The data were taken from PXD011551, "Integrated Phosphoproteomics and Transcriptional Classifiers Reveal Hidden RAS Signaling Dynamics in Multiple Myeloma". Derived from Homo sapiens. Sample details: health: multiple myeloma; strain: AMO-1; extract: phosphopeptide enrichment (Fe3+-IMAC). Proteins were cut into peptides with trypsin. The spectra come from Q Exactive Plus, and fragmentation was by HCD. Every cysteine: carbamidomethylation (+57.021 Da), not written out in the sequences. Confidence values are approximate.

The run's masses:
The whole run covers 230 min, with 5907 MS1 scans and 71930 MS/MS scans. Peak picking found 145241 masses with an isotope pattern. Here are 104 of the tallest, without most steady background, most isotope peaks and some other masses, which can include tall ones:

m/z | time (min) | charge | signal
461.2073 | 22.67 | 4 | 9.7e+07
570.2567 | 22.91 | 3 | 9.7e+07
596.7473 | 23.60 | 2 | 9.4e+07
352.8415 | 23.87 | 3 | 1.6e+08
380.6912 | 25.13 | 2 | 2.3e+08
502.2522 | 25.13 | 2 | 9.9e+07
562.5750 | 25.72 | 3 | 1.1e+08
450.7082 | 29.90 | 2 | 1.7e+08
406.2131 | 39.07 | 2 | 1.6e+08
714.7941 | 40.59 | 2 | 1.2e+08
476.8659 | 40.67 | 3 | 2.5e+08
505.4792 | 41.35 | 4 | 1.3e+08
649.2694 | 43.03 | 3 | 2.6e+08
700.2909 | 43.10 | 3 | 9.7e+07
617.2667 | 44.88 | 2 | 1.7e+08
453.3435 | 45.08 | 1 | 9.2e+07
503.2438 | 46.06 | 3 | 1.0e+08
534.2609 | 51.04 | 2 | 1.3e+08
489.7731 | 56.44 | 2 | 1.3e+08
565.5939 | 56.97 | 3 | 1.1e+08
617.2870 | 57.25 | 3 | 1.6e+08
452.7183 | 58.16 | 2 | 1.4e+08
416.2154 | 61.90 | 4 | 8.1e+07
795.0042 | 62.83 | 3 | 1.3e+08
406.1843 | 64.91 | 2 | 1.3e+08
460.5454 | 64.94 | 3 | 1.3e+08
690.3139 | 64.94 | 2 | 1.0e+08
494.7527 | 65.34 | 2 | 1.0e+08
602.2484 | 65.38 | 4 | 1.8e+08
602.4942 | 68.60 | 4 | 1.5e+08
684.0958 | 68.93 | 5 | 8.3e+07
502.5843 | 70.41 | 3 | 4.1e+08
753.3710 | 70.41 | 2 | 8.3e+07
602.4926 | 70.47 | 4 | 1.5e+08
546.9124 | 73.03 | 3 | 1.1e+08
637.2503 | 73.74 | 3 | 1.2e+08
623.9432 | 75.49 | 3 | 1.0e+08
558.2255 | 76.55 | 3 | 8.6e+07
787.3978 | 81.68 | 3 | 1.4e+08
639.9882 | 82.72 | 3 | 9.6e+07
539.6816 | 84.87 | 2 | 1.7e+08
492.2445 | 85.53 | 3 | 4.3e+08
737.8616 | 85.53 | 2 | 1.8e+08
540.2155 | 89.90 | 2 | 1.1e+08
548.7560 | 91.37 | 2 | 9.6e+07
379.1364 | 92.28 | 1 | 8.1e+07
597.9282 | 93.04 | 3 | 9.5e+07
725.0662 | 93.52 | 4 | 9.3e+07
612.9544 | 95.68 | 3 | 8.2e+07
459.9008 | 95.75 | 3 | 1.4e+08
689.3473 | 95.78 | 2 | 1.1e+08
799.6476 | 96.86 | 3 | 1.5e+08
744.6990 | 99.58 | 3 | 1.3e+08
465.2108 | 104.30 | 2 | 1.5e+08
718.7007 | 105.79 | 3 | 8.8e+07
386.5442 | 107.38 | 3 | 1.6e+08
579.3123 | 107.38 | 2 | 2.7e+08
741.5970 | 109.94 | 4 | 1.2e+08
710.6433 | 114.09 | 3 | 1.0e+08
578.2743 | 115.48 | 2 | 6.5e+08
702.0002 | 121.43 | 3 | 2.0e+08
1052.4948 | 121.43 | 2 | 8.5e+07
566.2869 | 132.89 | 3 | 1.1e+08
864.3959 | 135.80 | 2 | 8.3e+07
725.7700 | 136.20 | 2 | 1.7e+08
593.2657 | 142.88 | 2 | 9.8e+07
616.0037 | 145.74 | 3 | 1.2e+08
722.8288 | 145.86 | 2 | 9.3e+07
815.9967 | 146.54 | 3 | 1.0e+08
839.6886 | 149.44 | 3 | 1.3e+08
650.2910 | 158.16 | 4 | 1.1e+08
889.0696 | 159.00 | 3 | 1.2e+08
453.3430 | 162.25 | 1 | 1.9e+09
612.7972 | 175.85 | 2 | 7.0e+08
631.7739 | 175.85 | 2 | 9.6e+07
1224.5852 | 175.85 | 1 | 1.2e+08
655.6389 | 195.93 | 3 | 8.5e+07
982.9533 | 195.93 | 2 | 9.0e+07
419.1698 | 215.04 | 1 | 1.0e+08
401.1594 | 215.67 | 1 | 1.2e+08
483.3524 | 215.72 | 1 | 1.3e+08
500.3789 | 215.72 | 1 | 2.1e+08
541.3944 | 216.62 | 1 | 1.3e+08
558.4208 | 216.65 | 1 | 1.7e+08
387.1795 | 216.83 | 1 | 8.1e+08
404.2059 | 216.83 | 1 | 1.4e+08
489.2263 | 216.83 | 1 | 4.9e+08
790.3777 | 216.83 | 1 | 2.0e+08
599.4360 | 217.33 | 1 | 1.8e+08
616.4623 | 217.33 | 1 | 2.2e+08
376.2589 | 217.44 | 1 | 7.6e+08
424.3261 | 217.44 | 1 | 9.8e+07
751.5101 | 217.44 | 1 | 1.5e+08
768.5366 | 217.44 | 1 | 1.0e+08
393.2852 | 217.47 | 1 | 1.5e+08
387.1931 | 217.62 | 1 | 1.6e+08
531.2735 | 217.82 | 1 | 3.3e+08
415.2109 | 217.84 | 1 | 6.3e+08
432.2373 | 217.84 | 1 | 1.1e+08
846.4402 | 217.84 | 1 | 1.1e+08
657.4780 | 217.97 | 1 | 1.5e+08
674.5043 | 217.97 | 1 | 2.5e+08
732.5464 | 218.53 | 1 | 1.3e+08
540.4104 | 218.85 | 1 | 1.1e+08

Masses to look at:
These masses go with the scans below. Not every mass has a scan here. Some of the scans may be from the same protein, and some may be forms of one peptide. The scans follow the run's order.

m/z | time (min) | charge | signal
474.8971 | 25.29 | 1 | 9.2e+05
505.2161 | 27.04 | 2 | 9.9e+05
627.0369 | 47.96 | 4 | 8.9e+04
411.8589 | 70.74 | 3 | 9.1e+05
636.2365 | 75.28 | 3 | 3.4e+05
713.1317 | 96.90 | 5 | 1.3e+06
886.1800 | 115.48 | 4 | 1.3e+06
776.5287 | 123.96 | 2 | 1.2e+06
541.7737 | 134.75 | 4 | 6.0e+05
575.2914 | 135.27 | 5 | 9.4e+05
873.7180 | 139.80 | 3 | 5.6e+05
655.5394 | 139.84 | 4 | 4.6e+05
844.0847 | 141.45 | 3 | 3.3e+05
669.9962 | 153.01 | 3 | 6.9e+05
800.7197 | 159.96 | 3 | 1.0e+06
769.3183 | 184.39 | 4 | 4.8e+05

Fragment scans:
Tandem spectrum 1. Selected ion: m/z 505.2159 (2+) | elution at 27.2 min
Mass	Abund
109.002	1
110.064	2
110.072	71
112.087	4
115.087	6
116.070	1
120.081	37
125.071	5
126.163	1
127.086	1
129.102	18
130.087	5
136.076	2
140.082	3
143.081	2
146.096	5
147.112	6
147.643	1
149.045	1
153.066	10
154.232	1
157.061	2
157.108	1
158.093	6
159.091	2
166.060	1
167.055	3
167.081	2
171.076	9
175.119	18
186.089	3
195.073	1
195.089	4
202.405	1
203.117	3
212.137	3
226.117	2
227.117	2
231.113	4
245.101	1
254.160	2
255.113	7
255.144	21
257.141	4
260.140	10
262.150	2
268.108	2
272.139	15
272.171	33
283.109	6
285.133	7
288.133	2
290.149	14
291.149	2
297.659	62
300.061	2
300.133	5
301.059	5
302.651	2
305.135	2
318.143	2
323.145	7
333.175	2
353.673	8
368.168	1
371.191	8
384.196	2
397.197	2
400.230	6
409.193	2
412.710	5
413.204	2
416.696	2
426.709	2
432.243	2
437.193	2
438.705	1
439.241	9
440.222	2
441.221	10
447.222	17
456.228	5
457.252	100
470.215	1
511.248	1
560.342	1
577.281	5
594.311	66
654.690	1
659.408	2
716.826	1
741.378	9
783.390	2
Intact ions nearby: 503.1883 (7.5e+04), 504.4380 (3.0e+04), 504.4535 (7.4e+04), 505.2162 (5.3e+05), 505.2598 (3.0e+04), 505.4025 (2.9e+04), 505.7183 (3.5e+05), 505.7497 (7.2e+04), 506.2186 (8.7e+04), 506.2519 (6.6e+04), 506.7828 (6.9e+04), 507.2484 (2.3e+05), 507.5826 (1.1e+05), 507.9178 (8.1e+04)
Marked peaks:
- y1, 175.119
- y2, 272.171
- y3, 400.230
- y4, 457.252
- y5, 594.311
- y5(2+), 297.659
- y6, 741.378
- y6(2+), 371.191
- y1-H2O, 157.108
- y1-NH3, 158.093
- y2-H2O, 254.160
- y2-NH3, 255.144
- y4-H2O, 439.241
- y4-NH3, 440.222
- y5-NH3, 577.281
- y7-H3PO4(2+), 412.710
- b2-H3PO4, 171.076
- b3-H3PO4, 318.143
- precursor-H3PO4(2+), 456.228
- GQ internal, 186.089
- HG internal, 195.089
- QP internal, 226.117
- FH-CO internal, 257.141
- FH internal, 285.133
- HGQ internal, 323.145
- FHGQ internal, 470.215
- immonium H, 110.072
- immonium R-NH3, 112.087
- immonium F, 120.081
Sequence: ST(+79.97)FHGQPR
Estimated confidence: moderate, 80%
Alternative assignments: S(+79.97)TFHGQPR - very low, 15%
Protein: MAP/microtubule affinity-regulating kinase 3 (MARK3, P27448)

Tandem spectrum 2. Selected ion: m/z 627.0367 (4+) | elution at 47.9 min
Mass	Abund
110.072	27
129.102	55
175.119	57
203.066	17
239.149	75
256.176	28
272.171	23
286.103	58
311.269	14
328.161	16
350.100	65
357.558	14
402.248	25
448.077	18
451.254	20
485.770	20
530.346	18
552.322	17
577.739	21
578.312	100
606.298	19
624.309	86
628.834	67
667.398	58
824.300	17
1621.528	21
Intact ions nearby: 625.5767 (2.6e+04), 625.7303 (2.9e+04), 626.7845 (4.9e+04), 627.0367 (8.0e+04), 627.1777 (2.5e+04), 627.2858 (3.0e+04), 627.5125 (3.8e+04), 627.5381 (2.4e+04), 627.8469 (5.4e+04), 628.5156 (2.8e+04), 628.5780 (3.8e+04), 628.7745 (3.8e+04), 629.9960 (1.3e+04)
Marked peaks:
- y1, 175.119
- y3, 402.248
- y4, 530.346
- y5, 667.398
- y7(2+), 451.254
- b2, 256.176
- y8-H3PO4(2+), 485.770
- y10-H3PO4(2+), 578.312
- y11-H3PO4(2+), 628.834
- b2-NH3, 239.149
- b6-H3PO4, 624.309
- SD internal, 203.066
- immonium H, 110.072
Sequence: VRPS(+79.97)SDLNNSTGQS(+79.97)PHHKVQR picked at isotope +1
Estimated confidence: low, 50%
Alternative assignments: VRPSS(+79.97)DLNNSTGQS(+79.97)PHHKVQR picked at isotope +1 - low, 45%
Protein: MAP/microtubule affinity-regulating kinase 3 (MARK3, P27448)

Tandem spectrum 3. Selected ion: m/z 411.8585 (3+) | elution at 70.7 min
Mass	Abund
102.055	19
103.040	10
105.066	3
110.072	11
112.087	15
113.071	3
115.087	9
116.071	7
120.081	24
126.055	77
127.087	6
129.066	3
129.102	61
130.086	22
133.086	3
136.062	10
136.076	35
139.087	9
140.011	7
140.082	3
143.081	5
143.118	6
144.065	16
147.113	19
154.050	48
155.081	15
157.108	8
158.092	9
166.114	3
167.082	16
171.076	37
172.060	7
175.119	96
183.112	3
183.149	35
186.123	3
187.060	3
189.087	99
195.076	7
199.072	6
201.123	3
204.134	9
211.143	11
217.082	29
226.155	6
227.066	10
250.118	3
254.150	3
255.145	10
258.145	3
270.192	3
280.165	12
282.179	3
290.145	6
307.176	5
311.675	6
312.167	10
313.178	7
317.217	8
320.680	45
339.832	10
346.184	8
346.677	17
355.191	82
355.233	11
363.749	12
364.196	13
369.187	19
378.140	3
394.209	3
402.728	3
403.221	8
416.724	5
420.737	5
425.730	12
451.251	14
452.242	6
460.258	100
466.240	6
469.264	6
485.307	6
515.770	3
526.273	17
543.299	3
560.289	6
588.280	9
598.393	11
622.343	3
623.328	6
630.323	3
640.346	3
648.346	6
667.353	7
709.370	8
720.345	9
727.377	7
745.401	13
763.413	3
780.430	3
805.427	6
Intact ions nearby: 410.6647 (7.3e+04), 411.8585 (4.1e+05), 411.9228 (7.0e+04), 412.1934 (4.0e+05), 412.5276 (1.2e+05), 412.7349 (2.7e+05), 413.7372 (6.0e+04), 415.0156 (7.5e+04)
Marked peaks:
- y1, 175.119
- y2, 290.145
- y4, 543.299
- y5, 640.346
- y5(2+), 320.680
- y8(3+), 339.832
- b2, 217.082
- y1-H2O, 157.108
- y1-NH3, 158.092
- y4-NH3, 526.273
- y5-H2O, 622.343
- y5-NH3, 623.328
- y5-H2O(2+), 311.675
- y5-NH3(2+), 312.167
- y6-H3PO4, 709.370
- y6-H3PO4(2+), 355.191
- y8-H3PO4(2+), 460.258
- b2-H2O, 199.072
- a2, 189.087
- PRD internal, 369.187
- PIS(+79.97) internal, 378.140
- PPRD internal, 466.240
- immonium E, 102.055
- immonium R-NH3, 112.087
Sequence: SEPIS(+79.97)PPRDR
Estimated confidence: moderate, 70%
Alternative assignments: S(+79.97)EPISPPRDR - very low, 30%
Protein: Myocyte-specific enhancer factor 2A (MEF2A, Q02078)

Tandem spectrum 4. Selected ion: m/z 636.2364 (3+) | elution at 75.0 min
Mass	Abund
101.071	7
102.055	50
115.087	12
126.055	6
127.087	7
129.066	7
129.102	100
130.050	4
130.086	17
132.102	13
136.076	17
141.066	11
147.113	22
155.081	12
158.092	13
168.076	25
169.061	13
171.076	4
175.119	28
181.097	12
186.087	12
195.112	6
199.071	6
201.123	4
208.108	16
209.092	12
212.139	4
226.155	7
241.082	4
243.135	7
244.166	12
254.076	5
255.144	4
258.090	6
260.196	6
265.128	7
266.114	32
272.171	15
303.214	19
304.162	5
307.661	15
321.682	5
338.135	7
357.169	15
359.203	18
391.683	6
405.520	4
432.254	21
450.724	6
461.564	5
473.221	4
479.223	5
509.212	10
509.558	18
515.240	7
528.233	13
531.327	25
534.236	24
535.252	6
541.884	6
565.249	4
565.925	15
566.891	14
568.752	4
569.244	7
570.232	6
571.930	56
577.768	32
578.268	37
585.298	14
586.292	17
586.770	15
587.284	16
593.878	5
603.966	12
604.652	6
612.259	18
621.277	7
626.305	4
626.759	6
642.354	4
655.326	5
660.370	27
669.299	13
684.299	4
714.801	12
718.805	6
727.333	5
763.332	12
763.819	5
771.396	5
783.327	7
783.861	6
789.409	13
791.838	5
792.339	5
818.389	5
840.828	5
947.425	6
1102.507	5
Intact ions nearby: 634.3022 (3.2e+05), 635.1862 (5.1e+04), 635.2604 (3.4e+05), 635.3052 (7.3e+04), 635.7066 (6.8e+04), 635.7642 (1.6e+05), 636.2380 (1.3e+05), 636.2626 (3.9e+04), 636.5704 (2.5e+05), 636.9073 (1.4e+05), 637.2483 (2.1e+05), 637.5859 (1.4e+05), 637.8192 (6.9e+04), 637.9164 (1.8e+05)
Marked peaks:
- y1, 147.113
- y2, 303.214
- y3, 432.254
- y4, 531.327
- y5, 660.370
- y6, 789.409
- b2, 186.087
- y1-H2O, 129.102
- y1-NH3, 130.086
- y5-H2O, 642.354
- y5-H2O(2+), 321.682
- y6-H2O, 771.396
- y7-H2O(2+), 450.724
- y9-H3PO4, 1102.507
- y14-H3PO4(2+), 840.828
- b2-H2O, 168.076
- b2-NH3, 169.061
- b3-H2O, 265.128
- b3-NH3, 266.114
- a1, 101.071
- a2, 158.092
- a3, 255.144
- immonium E, 102.055
Sequence: QGPPCS(+79.97)DS(+79.97)EEEVERK
Estimated confidence: very high, 99%
Alternative assignments: none in contention
Protein: Ribosomal RNA-processing protein 8 (RRP8, O43159)

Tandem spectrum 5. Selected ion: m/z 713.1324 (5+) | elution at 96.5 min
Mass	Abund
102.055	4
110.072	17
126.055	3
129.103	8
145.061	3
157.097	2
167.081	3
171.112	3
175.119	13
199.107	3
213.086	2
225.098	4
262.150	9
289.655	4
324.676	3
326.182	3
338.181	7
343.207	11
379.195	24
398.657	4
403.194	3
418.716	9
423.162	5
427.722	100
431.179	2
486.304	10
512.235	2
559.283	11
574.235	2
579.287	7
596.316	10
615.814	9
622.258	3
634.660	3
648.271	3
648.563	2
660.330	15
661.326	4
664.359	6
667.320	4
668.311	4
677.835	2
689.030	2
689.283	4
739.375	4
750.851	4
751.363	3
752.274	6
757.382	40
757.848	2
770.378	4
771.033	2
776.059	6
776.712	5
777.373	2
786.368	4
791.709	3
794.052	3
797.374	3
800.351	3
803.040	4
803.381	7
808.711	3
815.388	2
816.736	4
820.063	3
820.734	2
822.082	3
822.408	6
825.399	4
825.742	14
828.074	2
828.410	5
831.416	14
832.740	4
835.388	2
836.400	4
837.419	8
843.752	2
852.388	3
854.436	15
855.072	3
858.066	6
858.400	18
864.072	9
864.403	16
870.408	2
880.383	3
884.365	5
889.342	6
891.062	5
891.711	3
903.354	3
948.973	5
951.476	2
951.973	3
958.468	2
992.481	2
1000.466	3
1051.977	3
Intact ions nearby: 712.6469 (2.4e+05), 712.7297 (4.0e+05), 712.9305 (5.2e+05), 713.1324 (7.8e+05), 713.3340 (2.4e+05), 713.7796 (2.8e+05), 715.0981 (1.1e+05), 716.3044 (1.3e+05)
Marked peaks:
- y1, 175.119
- y3, 343.207
- y5, 559.283
- y6, 660.330
- y7, 757.382
- y7(2+), 379.195
- y8, 854.436
- y8(2+), 427.722
- b16(2+), 951.476
- b16(3+), 634.660
- y3-NH3, 326.182
- y7-H2O, 739.375
- y8-H2O(2+), 418.716
- b5-H3PO4, 596.316
- b7-H3PO4, 822.408
- b7-NH3, 903.354
- SG internal, 145.061
- VA internal, 171.112
- PT internal, 199.107
- PD internal, 213.086
- HS internal, 225.098
- PPTSE internal, 512.235
- immonium E, 102.055
- immonium H, 110.072
- b16(2+) iso1, 951.973
Sequence: QERLS(+79.97)PEVAPPAHRRPDHSGGS(+79.97)PSPPTSEPAR picked at isotope +2
Estimated confidence: low, 55%
Alternative assignments: QERLS(+79.97)PEVAPPAHRRPDHSGGSPS(+79.97)PPTSEPAR picked at isotope +2 - very low, 20%; QERLS(+79.97)PEVAPPAHRRPDHS(+79.97)GGSPSPPTSEPAR picked at isotope +2 - very low, 10%
Protein: Smad nuclear-interacting protein 1 (SNIP1, Q8TAD8)

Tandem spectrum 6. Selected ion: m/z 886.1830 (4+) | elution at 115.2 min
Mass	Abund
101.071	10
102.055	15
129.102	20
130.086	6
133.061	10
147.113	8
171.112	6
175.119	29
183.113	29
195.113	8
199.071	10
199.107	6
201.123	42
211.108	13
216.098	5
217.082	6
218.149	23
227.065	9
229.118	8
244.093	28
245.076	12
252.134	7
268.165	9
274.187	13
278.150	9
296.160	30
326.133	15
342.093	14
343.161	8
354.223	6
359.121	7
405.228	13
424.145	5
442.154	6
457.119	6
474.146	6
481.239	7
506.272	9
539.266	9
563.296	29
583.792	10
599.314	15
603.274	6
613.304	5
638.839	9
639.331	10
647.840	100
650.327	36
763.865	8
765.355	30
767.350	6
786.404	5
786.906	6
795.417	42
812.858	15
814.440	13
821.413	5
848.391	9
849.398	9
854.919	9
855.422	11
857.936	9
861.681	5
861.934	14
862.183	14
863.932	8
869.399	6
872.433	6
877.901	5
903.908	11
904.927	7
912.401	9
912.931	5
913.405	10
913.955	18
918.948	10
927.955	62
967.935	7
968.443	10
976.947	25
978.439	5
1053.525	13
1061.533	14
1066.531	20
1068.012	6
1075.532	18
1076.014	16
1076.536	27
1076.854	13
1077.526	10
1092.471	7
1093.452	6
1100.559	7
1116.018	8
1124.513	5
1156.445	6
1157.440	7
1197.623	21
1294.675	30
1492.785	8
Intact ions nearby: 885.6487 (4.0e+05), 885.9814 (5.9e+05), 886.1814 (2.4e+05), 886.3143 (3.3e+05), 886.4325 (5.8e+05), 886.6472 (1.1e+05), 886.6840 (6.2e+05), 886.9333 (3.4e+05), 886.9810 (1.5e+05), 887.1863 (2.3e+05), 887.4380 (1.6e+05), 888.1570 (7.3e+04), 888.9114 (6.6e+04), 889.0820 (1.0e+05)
Marked peaks: no ion series assigned
Sequence: unidentified

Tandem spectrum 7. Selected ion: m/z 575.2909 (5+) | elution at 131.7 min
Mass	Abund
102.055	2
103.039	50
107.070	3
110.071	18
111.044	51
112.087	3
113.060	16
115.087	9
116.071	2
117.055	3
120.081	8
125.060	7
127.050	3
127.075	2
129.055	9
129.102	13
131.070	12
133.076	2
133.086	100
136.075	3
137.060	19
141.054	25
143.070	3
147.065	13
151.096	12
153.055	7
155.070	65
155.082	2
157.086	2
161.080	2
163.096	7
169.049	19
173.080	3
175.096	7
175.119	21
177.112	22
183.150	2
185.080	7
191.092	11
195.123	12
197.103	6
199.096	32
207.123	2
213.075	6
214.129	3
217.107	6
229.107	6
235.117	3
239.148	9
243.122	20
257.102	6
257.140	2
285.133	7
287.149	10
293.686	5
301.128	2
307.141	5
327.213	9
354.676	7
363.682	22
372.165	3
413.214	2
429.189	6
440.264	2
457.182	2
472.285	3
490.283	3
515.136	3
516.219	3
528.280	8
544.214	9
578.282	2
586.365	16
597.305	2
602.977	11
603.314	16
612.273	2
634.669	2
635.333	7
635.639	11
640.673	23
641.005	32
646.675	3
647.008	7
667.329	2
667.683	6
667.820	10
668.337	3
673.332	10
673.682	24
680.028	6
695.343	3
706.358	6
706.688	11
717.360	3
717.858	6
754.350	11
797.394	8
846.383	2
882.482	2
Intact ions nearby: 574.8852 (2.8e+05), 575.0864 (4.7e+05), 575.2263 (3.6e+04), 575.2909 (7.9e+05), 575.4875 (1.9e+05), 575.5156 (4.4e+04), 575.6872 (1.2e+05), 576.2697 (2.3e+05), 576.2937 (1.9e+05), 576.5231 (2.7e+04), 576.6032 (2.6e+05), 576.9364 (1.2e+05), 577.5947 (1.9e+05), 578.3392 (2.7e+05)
Marked peaks:
- y1, 175.119
- y5, 586.365
- y5(2+), 293.686
- y14(2+), 846.383
- y16(3+), 635.639
- y17(3+), 673.332
- y18(3+), 706.358
- b4, 457.182
- b5, 544.214
- b7, 754.350
- b19(3+), 706.688
- y4-NH3, 472.285
- y9-H3PO4(2+), 528.280
- y14-H3PO4(2+), 797.394
- a4, 429.189
- a5, 516.219
- immonium E, 102.055
- immonium H, 110.071
- immonium R-NH3, 112.087
- immonium F, 120.081
Sequence: GDFHSPIVLGRPPNTEDRES(+79.97)PSVKR picked at isotope +2
Estimated confidence: moderate, 65%
Alternative assignments: something else - very low, 35%
Protein: Myocyte-specific enhancer factor 2A (MEF2A, Q02078), if the peptide is right

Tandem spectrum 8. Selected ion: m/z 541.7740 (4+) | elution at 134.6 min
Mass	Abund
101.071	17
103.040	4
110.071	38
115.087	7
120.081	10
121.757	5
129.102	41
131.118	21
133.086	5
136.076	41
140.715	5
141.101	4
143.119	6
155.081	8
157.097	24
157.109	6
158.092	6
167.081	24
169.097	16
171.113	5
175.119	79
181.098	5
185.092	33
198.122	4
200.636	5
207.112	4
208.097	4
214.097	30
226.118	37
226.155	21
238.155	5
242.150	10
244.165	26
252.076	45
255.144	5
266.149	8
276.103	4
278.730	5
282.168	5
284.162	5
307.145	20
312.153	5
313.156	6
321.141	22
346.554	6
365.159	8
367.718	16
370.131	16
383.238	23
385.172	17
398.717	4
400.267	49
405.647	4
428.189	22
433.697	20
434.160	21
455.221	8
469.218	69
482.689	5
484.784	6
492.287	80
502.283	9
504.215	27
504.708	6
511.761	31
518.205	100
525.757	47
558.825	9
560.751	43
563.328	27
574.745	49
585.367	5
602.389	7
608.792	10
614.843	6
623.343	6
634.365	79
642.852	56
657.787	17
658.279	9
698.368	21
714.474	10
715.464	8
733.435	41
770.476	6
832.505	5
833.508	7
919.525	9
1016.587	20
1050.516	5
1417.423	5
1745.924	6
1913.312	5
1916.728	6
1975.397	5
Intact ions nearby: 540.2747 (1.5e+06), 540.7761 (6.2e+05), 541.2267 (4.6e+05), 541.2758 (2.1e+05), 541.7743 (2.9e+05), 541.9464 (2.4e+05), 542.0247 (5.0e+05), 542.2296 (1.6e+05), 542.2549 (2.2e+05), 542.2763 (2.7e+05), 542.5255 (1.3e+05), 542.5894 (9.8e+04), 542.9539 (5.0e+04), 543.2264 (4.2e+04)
Marked peaks:
- y1, 175.119
- y3, 400.267
- y3(2+), 200.636
- y4, 563.328
- y4(2+), 282.168
- y5, 634.365
- y6, 733.435
- y7, 832.505
- y8, 919.525
- y9, 1016.587
- b5(2+), 370.131
- b6(2+), 405.647
- b7(2+), 434.160
- b8(2+), 482.689
- b9(2+), 518.205
- b10(2+), 574.745
- y1-H2O, 157.109
- y1-NH3, 158.092
- y3-NH3, 383.238
- b4-H3PO4, 504.215
- b5-H3PO4(2+), 321.141
- b7-H3PO4(2+), 385.172
- b8-H3PO4(2+), 433.697
- b9-H3PO4(2+), 469.218
- b10-H3PO4, 1050.516
- b10-H3PO4(2+), 525.757
- b12-H2O(2+), 657.787
- b12-NH3(2+), 658.279
- PA-CO internal, 141.101
- VA-CO internal, 143.119
- GP internal, 155.081
- PS-CO internal, 157.097
- PS-H2O internal, 167.081
- PA internal, 169.097
- VA internal, 171.113
- PS internal, 185.092
- AGP internal, 226.118
- PK internal, 226.155
- PSV-H2O internal, 266.149
- PSV internal, 284.162
- immonium H, 110.071
- immonium Y, 136.076
Sequence: RYS(+79.97)DHAGPAIPSVVAYPKR
Estimated confidence: very high, 99%
Alternative assignments: none in contention
Protein: MAP/microtubule affinity-regulating kinase 3 (MARK3, P27448)

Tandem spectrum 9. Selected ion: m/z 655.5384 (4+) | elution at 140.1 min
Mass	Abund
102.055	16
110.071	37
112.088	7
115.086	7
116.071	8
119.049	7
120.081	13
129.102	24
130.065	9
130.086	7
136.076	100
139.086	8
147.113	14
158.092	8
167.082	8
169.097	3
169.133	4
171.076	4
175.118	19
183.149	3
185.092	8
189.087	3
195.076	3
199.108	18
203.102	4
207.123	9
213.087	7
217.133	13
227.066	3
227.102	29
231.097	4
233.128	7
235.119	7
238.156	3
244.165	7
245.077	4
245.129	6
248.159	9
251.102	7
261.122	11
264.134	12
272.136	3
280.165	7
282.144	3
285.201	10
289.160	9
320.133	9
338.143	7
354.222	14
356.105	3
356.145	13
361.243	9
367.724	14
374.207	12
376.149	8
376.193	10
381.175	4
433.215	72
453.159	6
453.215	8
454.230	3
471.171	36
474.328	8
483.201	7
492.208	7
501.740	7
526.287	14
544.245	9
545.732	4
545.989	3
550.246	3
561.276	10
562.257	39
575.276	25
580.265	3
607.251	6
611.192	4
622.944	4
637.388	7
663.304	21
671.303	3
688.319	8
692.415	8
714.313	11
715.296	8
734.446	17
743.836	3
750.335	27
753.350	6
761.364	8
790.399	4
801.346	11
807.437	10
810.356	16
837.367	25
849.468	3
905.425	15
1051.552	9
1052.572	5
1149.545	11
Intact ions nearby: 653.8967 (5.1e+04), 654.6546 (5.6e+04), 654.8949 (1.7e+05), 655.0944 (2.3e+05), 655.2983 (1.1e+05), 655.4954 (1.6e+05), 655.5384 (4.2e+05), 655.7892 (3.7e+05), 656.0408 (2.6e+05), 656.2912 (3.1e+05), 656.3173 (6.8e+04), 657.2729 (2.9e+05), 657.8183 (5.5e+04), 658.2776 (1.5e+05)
Marked peaks:
- y1, 175.118
- y3, 289.160
- y4, 376.193
- y5, 433.215
- y6, 562.257
- y7, 663.304
- y8, 750.335
- y9, 837.367
- b2, 285.201
- b6, 790.399
- b6(3+), 264.134
- b7, 905.425
- b7(2+), 453.215
- b8(2+), 501.740
- b9, 1149.545
- b9(2+), 575.276
- b11(2+), 688.319
- b13(2+), 810.356
- y1-NH3, 158.092
- y3-NH3, 272.136
- y6-H2O, 544.245
- y10-NH3(2+), 492.208
- b3-H3PO4, 354.222
- b6-H3PO4, 692.415
- b7-H3PO4, 807.437
- b9-H3PO4, 1051.552
- b9-H3PO4(2+), 526.287
- b12-H2O(2+), 743.836
- b13-H3PO4(2+), 761.364
- b13-H2O(2+), 801.346
- ST-H2O internal, 171.076
- DP-CO internal, 185.092
- ST internal, 189.087
- PE-CO internal, 199.108
- TE-CO internal, 203.102
- DP internal, 213.087
- PF-CO internal, 217.133
- ED-H2O internal, 227.066
- PE internal, 227.102
- TE internal, 231.097
- ED internal, 245.077
- PF internal, 245.129
- YS internal, 251.102
- PEE internal, 356.145
- DYSS internal, 453.159
- PLQD internal, 454.230
- PEED internal, 471.171
- PFPEED internal, 715.296
- immonium E, 102.055
- immonium R-NH3, 112.088
- immonium F, 120.081
- immonium Y, 136.076
Sequence: RKS(+79.97)PLQDPFPEEDYSSTEGSGGR
Estimated confidence: very high, 99%
Alternative assignments: none in contention
Protein: Interferon alpha/beta receptor 2 (IFNAR2, P48551)

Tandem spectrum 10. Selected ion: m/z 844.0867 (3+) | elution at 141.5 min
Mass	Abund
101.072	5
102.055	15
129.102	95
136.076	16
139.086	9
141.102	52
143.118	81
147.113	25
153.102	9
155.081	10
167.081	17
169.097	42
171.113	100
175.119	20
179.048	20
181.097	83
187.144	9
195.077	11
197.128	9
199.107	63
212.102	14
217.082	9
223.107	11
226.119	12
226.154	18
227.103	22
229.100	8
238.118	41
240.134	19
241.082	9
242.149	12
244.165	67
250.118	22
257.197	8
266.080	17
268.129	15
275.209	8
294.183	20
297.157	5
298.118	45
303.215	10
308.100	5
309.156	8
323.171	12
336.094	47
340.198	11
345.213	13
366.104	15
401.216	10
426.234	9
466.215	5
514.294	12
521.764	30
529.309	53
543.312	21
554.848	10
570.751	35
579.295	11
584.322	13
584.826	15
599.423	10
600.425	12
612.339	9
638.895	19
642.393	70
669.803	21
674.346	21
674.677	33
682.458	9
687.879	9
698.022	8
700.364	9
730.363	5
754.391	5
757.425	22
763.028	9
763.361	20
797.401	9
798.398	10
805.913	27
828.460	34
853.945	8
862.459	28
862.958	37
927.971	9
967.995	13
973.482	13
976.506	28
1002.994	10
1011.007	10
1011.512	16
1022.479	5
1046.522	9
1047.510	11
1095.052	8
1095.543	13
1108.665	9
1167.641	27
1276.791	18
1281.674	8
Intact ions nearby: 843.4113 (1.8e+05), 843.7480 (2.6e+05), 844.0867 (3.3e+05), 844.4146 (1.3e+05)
Marked peaks:
- y1, 147.113
- y2, 303.215
- y4, 529.309
- y5, 642.393
- y6, 757.425
- y7, 828.460
- y10, 1167.641
- y10(2+), 584.322
- y11, 1281.674
- y15(2+), 805.913
- y16(2+), 862.459
- y17(2+), 927.971
- y18(2+), 976.506
- y20(2+), 1095.543
- b2, 171.113
- b3, 242.149
- y1-H2O, 129.102
- y15-NH3(2+), 797.401
- y16-NH3(2+), 853.945
- y18-NH3(2+), 967.995
- y19-H3PO4(2+), 1011.007
- y20-H3PO4(2+), 1046.522
- y21-H3PO4(2+), 1095.052
- b2-H2O, 153.102
- a2, 143.118
- APA internal, 240.134
- PAS(+79.97) internal, 336.094
- PNK internal, 340.198
- immonium E, 102.055
- y10(2+) iso1, 584.826
- y16(2+) iso1, 862.958
- y19-H3PO4(2+) iso1, 1011.512
Sequence: GIAPAS(+79.97)PMLGNASNPNKADIPERK picked at isotope +2
Estimated confidence: very high, 99%
Alternative assignments: none in contention
Protein: MAP/microtubule affinity-regulating kinase 3 (MARK3, P27448)

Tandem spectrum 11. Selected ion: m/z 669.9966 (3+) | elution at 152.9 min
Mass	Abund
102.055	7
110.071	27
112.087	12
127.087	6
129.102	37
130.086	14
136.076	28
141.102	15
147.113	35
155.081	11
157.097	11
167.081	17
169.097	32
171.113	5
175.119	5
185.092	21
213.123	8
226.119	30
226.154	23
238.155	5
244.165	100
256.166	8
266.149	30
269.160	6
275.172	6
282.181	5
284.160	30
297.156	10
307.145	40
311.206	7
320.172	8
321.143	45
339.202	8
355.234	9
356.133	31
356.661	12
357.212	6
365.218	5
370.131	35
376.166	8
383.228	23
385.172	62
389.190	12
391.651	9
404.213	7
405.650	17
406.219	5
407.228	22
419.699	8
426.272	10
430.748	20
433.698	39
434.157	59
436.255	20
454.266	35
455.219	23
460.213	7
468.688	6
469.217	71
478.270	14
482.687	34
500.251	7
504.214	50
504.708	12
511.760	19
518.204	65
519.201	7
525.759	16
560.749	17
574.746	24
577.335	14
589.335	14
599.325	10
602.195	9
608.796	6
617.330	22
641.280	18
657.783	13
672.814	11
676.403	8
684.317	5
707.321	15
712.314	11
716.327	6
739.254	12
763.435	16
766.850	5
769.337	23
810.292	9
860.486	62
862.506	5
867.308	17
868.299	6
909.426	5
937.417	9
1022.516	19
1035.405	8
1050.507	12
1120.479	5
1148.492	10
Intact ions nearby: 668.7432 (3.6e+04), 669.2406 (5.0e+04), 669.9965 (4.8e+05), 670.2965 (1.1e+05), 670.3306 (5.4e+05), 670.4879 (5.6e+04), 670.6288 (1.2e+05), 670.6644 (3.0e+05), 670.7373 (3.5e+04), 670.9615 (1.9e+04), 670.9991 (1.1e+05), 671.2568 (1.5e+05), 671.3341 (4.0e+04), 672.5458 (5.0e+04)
Relative to scan 8, this peptide measures about 156.10 Da lighter. Shared peaks include that scan's b5(2+), b6(2+), b7(2+), b8(2+), b9(2+) and b10(2+). Shifted by that mass: scan 8's y3 to 244.165 (y2 here), y4 to 407.228 (y3 here), y5 to 478.270 (y4 here), y6 to 577.335 (y5 here), y7 to 676.403 (y6 here).
Marked peaks:
- y1, 147.113
- y2, 244.165
- y3, 407.228
- y4, 478.270
- y5, 577.335
- y6, 676.403
- y7, 763.435
- y8, 860.486
- y8(2+), 430.748
- b2, 320.172
- b4, 602.195
- b5, 739.254
- b5(2+), 370.131
- b6, 810.292
- b6(2+), 405.650
- b7, 867.308
- b7(2+), 434.157
- b8(2+), 482.687
- b9, 1035.405
- b9(2+), 518.204
- b10, 1148.492
- b10(2+), 574.746
- b13(2+), 716.327
- y1-H2O, 129.102
- y1-NH3, 130.086
- y2-H2O, 226.154
- b3-H3PO4, 389.190
- b4-H3PO4, 504.214
- b5-H3PO4, 641.280
- b5-H3PO4(2+), 321.143
- b6-H3PO4, 712.314
- b6-H3PO4(2+), 356.661
- b7-H3PO4, 769.337
- b7-H3PO4(2+), 385.172
- b8-H3PO4(2+), 433.698
- b9-H3PO4, 937.417
- b9-H3PO4(2+), 469.217
- b10-H3PO4, 1050.507
- b10-H3PO4(2+), 525.759
- b12-H2O(2+), 657.783
- b13-H2O(2+), 707.321
- GP-CO internal, 127.087
- PA-CO internal, 141.102
- GP internal, 155.081
- PS-CO internal, 157.097
- PS-H2O internal, 167.081
- PA internal, 169.097
- VA internal, 171.113
- PS internal, 185.092
- AGP internal, 226.119
- PSV-H2O internal, 266.149
- PAI internal, 282.181
- PSV internal, 284.160
- AGPA internal, 297.156
- GPAI internal, 339.202
- SVVA internal, 357.212
- PSVV internal, 383.228
- PSVVA internal, 454.266
- PSVVAY internal, 617.330
- immonium H, 110.071
- immonium R-NH3, 112.087
- immonium Y, 136.076
Sequence: RYS(+79.97)DHAGPAIPSVVAYPK
Estimated confidence: very high, 99%
Alternative assignments: none in contention
Protein: MAP/microtubule affinity-regulating kinase 3 (MARK3, P27448)

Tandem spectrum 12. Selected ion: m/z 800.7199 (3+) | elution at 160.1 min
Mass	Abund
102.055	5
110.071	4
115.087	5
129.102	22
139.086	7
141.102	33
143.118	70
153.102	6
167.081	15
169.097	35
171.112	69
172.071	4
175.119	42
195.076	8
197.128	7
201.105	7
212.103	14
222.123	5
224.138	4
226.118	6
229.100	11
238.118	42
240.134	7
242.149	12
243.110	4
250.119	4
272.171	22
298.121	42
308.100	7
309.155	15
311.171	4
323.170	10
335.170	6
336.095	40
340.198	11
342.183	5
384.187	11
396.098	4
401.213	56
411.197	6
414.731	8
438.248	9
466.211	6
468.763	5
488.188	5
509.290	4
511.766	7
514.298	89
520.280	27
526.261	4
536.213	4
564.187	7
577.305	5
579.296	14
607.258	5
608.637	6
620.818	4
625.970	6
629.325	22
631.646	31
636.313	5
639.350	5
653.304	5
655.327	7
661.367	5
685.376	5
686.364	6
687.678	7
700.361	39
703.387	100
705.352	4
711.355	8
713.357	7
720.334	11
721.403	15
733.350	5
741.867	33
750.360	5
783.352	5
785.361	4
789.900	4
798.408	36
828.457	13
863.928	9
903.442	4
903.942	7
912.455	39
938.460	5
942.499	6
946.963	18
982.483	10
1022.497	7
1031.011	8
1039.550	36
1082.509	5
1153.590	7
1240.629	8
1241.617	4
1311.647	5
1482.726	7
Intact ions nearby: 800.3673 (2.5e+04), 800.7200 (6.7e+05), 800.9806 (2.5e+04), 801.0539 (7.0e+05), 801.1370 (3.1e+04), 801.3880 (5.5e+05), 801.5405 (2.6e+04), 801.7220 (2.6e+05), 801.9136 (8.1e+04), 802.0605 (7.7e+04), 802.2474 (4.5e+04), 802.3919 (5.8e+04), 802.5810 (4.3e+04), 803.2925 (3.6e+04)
Marked peaks:
- y1, 175.119
- y3, 401.213
- y4, 514.298
- y5, 629.325
- y6, 700.361
- y7, 828.457
- y7(2+), 414.731
- y8, 942.499
- y9, 1039.550
- y9(2+), 520.280
- y10, 1153.590
- y10(2+), 577.305
- y11, 1240.629
- y11(2+), 620.818
- y13(2+), 713.357
- y14, 1482.726
- y14(2+), 741.867
- y15(2+), 798.408
- y16(2+), 863.928
- y17(2+), 912.455
- y20(3+), 720.334
- b2, 171.112
- b3, 242.149
- y3-NH3, 384.187
- y9-NH3(2+), 511.766
- y14-NH3(2+), 733.350
- y15-NH3(2+), 789.900
- y17-H2O(2+), 903.442
- y17-NH3(2+), 903.942
- y18-H3PO4(2+), 946.963
- y19-H3PO4(2+), 982.483
- y20-H3PO4(2+), 1031.011
- b2-H2O, 153.102
- b3-H2O, 224.138
- a2, 143.118
- AP-CO internal, 141.102
- AP internal, 169.097
- GN internal, 172.071
- PM-CO internal, 201.105
- NP internal, 212.103
- PM internal, 229.100
- APA internal, 240.134
- GNA internal, 243.110
- PAS(+79.97) internal, 336.095
- PNK internal, 340.198
- PML internal, 342.183
- S(+79.97)PM internal, 396.098
- PNKAD internal, 526.261
- PAS(+79.97)PM internal, 564.187
- immonium E, 102.055
Sequence: GIAPAS(+79.97)PMLGNASNPNKADIPER
Estimated confidence: very high, 99%
Alternative assignments: none in contention
Protein: MAP/microtubule affinity-regulating kinase 3 (MARK3, P27448)

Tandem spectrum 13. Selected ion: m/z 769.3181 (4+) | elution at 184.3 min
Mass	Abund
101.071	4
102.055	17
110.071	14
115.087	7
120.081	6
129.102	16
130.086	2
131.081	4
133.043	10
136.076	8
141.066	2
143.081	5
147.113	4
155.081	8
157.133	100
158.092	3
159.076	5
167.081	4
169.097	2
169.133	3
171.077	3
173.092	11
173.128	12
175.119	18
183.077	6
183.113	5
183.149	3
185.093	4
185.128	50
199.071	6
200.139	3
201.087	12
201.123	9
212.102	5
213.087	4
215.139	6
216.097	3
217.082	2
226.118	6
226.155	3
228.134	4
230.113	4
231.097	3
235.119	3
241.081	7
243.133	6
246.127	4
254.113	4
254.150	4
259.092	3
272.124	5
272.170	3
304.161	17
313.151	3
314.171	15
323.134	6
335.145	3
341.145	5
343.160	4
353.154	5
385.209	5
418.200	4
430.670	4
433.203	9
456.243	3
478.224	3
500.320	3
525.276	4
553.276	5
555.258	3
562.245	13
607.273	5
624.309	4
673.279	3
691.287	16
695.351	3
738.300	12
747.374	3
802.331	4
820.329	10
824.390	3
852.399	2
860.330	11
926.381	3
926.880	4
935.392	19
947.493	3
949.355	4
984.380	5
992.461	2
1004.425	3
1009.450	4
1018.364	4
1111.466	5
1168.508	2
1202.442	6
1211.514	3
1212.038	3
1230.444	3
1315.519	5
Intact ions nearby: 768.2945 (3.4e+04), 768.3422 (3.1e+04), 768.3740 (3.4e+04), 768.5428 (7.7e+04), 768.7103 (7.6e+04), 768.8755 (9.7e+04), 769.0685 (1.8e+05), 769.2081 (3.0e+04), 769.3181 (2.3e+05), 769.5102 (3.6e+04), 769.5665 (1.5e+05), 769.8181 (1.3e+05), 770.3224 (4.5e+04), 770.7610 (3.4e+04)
Marked peaks:
- y1, 175.119
- y2, 304.161
- y3, 433.203
- y4, 562.245
- y5, 691.287
- y6, 820.329
- b2, 185.128
- b3, 314.171
- b4, 385.209
- b5, 456.243
- y1-NH3, 158.092
- y5-H2O, 673.279
- y16-H3PO4(2+), 984.380
- a2, 157.133
- AA-CO internal, 115.087
- AS-CO internal, 131.081
- AS-H2O internal, 141.066
- AA internal, 143.081
- AS internal, 159.076
- PS-H2O internal, 167.081
- EA-CO internal, 173.092
- SL-CO internal, 173.128
- EA-H2O internal, 183.077
- SL-H2O internal, 183.113
- PS internal, 185.093
- EA internal, 201.087
- SL internal, 201.123
- AAS-H2O internal, 212.102
- LE-CO internal, 215.139
- SQ internal, 216.097
- AAS internal, 230.113
- EE-CO internal, 231.097
- HP internal, 235.119
- EE-H2O internal, 241.081
- LE internal, 243.133
- EAA-H2O internal, 254.113
- EE internal, 259.092
- EAA internal, 272.124
- SQH-H2O internal, 335.145
- SQH internal, 353.154
- PPSLC internal, 555.258
- immonium Q, 101.071
- immonium E, 102.055
- immonium H, 110.071
- immonium C(cam), 133.043
Sequence: ALEAASLSQHPPSLCIS(+79.97)DS(+79.97)EEEEEER picked at isotope +1
Estimated confidence: very low, 25%
Alternative assignments: ALEAASLSQHPPS(+79.97)LCIS(+79.97)DSEEEEEER picked at isotope +1 - very low, 20%; ALEAASLSQHPPS(+79.97)LCISDS(+79.97)EEEEEER picked at isotope +1 - very low, 15%; ALEAAS(+79.97)LSQHPPSLCIS(+79.97)DSEEEEEER picked at isotope +1 - very low, 10%; something else - very low, 30%
Protein: Ribosomal RNA-processing protein 8 (RRP8, O43159), if the peptide is right

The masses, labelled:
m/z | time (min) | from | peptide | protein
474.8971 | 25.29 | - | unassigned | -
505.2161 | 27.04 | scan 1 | ST(+79.97)FHGQPR (site uncertain) | MARK3
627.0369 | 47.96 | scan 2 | VRPS(+79.97)SDLNNSTGQS(+79.97)PHHKVQR picked at isotope +1 (site uncertain) | MARK3
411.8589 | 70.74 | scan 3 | SEPIS(+79.97)PPRDR (site uncertain) | MEF2A
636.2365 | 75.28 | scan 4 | QGPPCS(+79.97)DS(+79.97)EEEVERK | RRP8
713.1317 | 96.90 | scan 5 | QERLS(+79.97)PEVAPPAHRRPDHSGGS(+79.97)PSPPTSEPAR picked at isotope +2 (site uncertain) | SNIP1
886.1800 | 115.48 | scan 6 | unassigned | -
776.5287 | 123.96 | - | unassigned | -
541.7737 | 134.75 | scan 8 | RYS(+79.97)DHAGPAIPSVVAYPKR | MARK3
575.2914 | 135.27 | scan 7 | GDFHSPIVLGRPPNTEDRES(+79.97)PSVKR picked at isotope +2 (uncertain) | MEF2A, if the peptide is right
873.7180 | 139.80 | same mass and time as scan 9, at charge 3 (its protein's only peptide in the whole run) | RKS(+79.97)PLQDPFPEEDYSSTEGSGGR | IFNAR2 (rests on one peptide)
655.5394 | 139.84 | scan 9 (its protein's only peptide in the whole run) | RKS(+79.97)PLQDPFPEEDYSSTEGSGGR | IFNAR2 (rests on one peptide)
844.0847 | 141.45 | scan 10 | GIAPAS(+79.97)PMLGNASNPNKADIPERK picked at isotope +2 | MARK3
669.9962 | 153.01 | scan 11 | RYS(+79.97)DHAGPAIPSVVAYPK | MARK3
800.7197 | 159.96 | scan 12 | GIAPAS(+79.97)PMLGNASNPNKADIPER | MARK3
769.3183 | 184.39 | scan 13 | ALEAASLSQHPPSLCIS(+79.97)DS(+79.97)EEEEEER picked at isotope +1 (only a guess) | RRP8, if the peptide is right

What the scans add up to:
- Scans 1, 2, 8, 10, 11 and 12: 6 peptides of MAP/microtubule affinity-regulating kinase 3 (MARK3, P27448). These scans cover residues 387-407, 417-435, 464-487 and 563-570 of its 753 residues.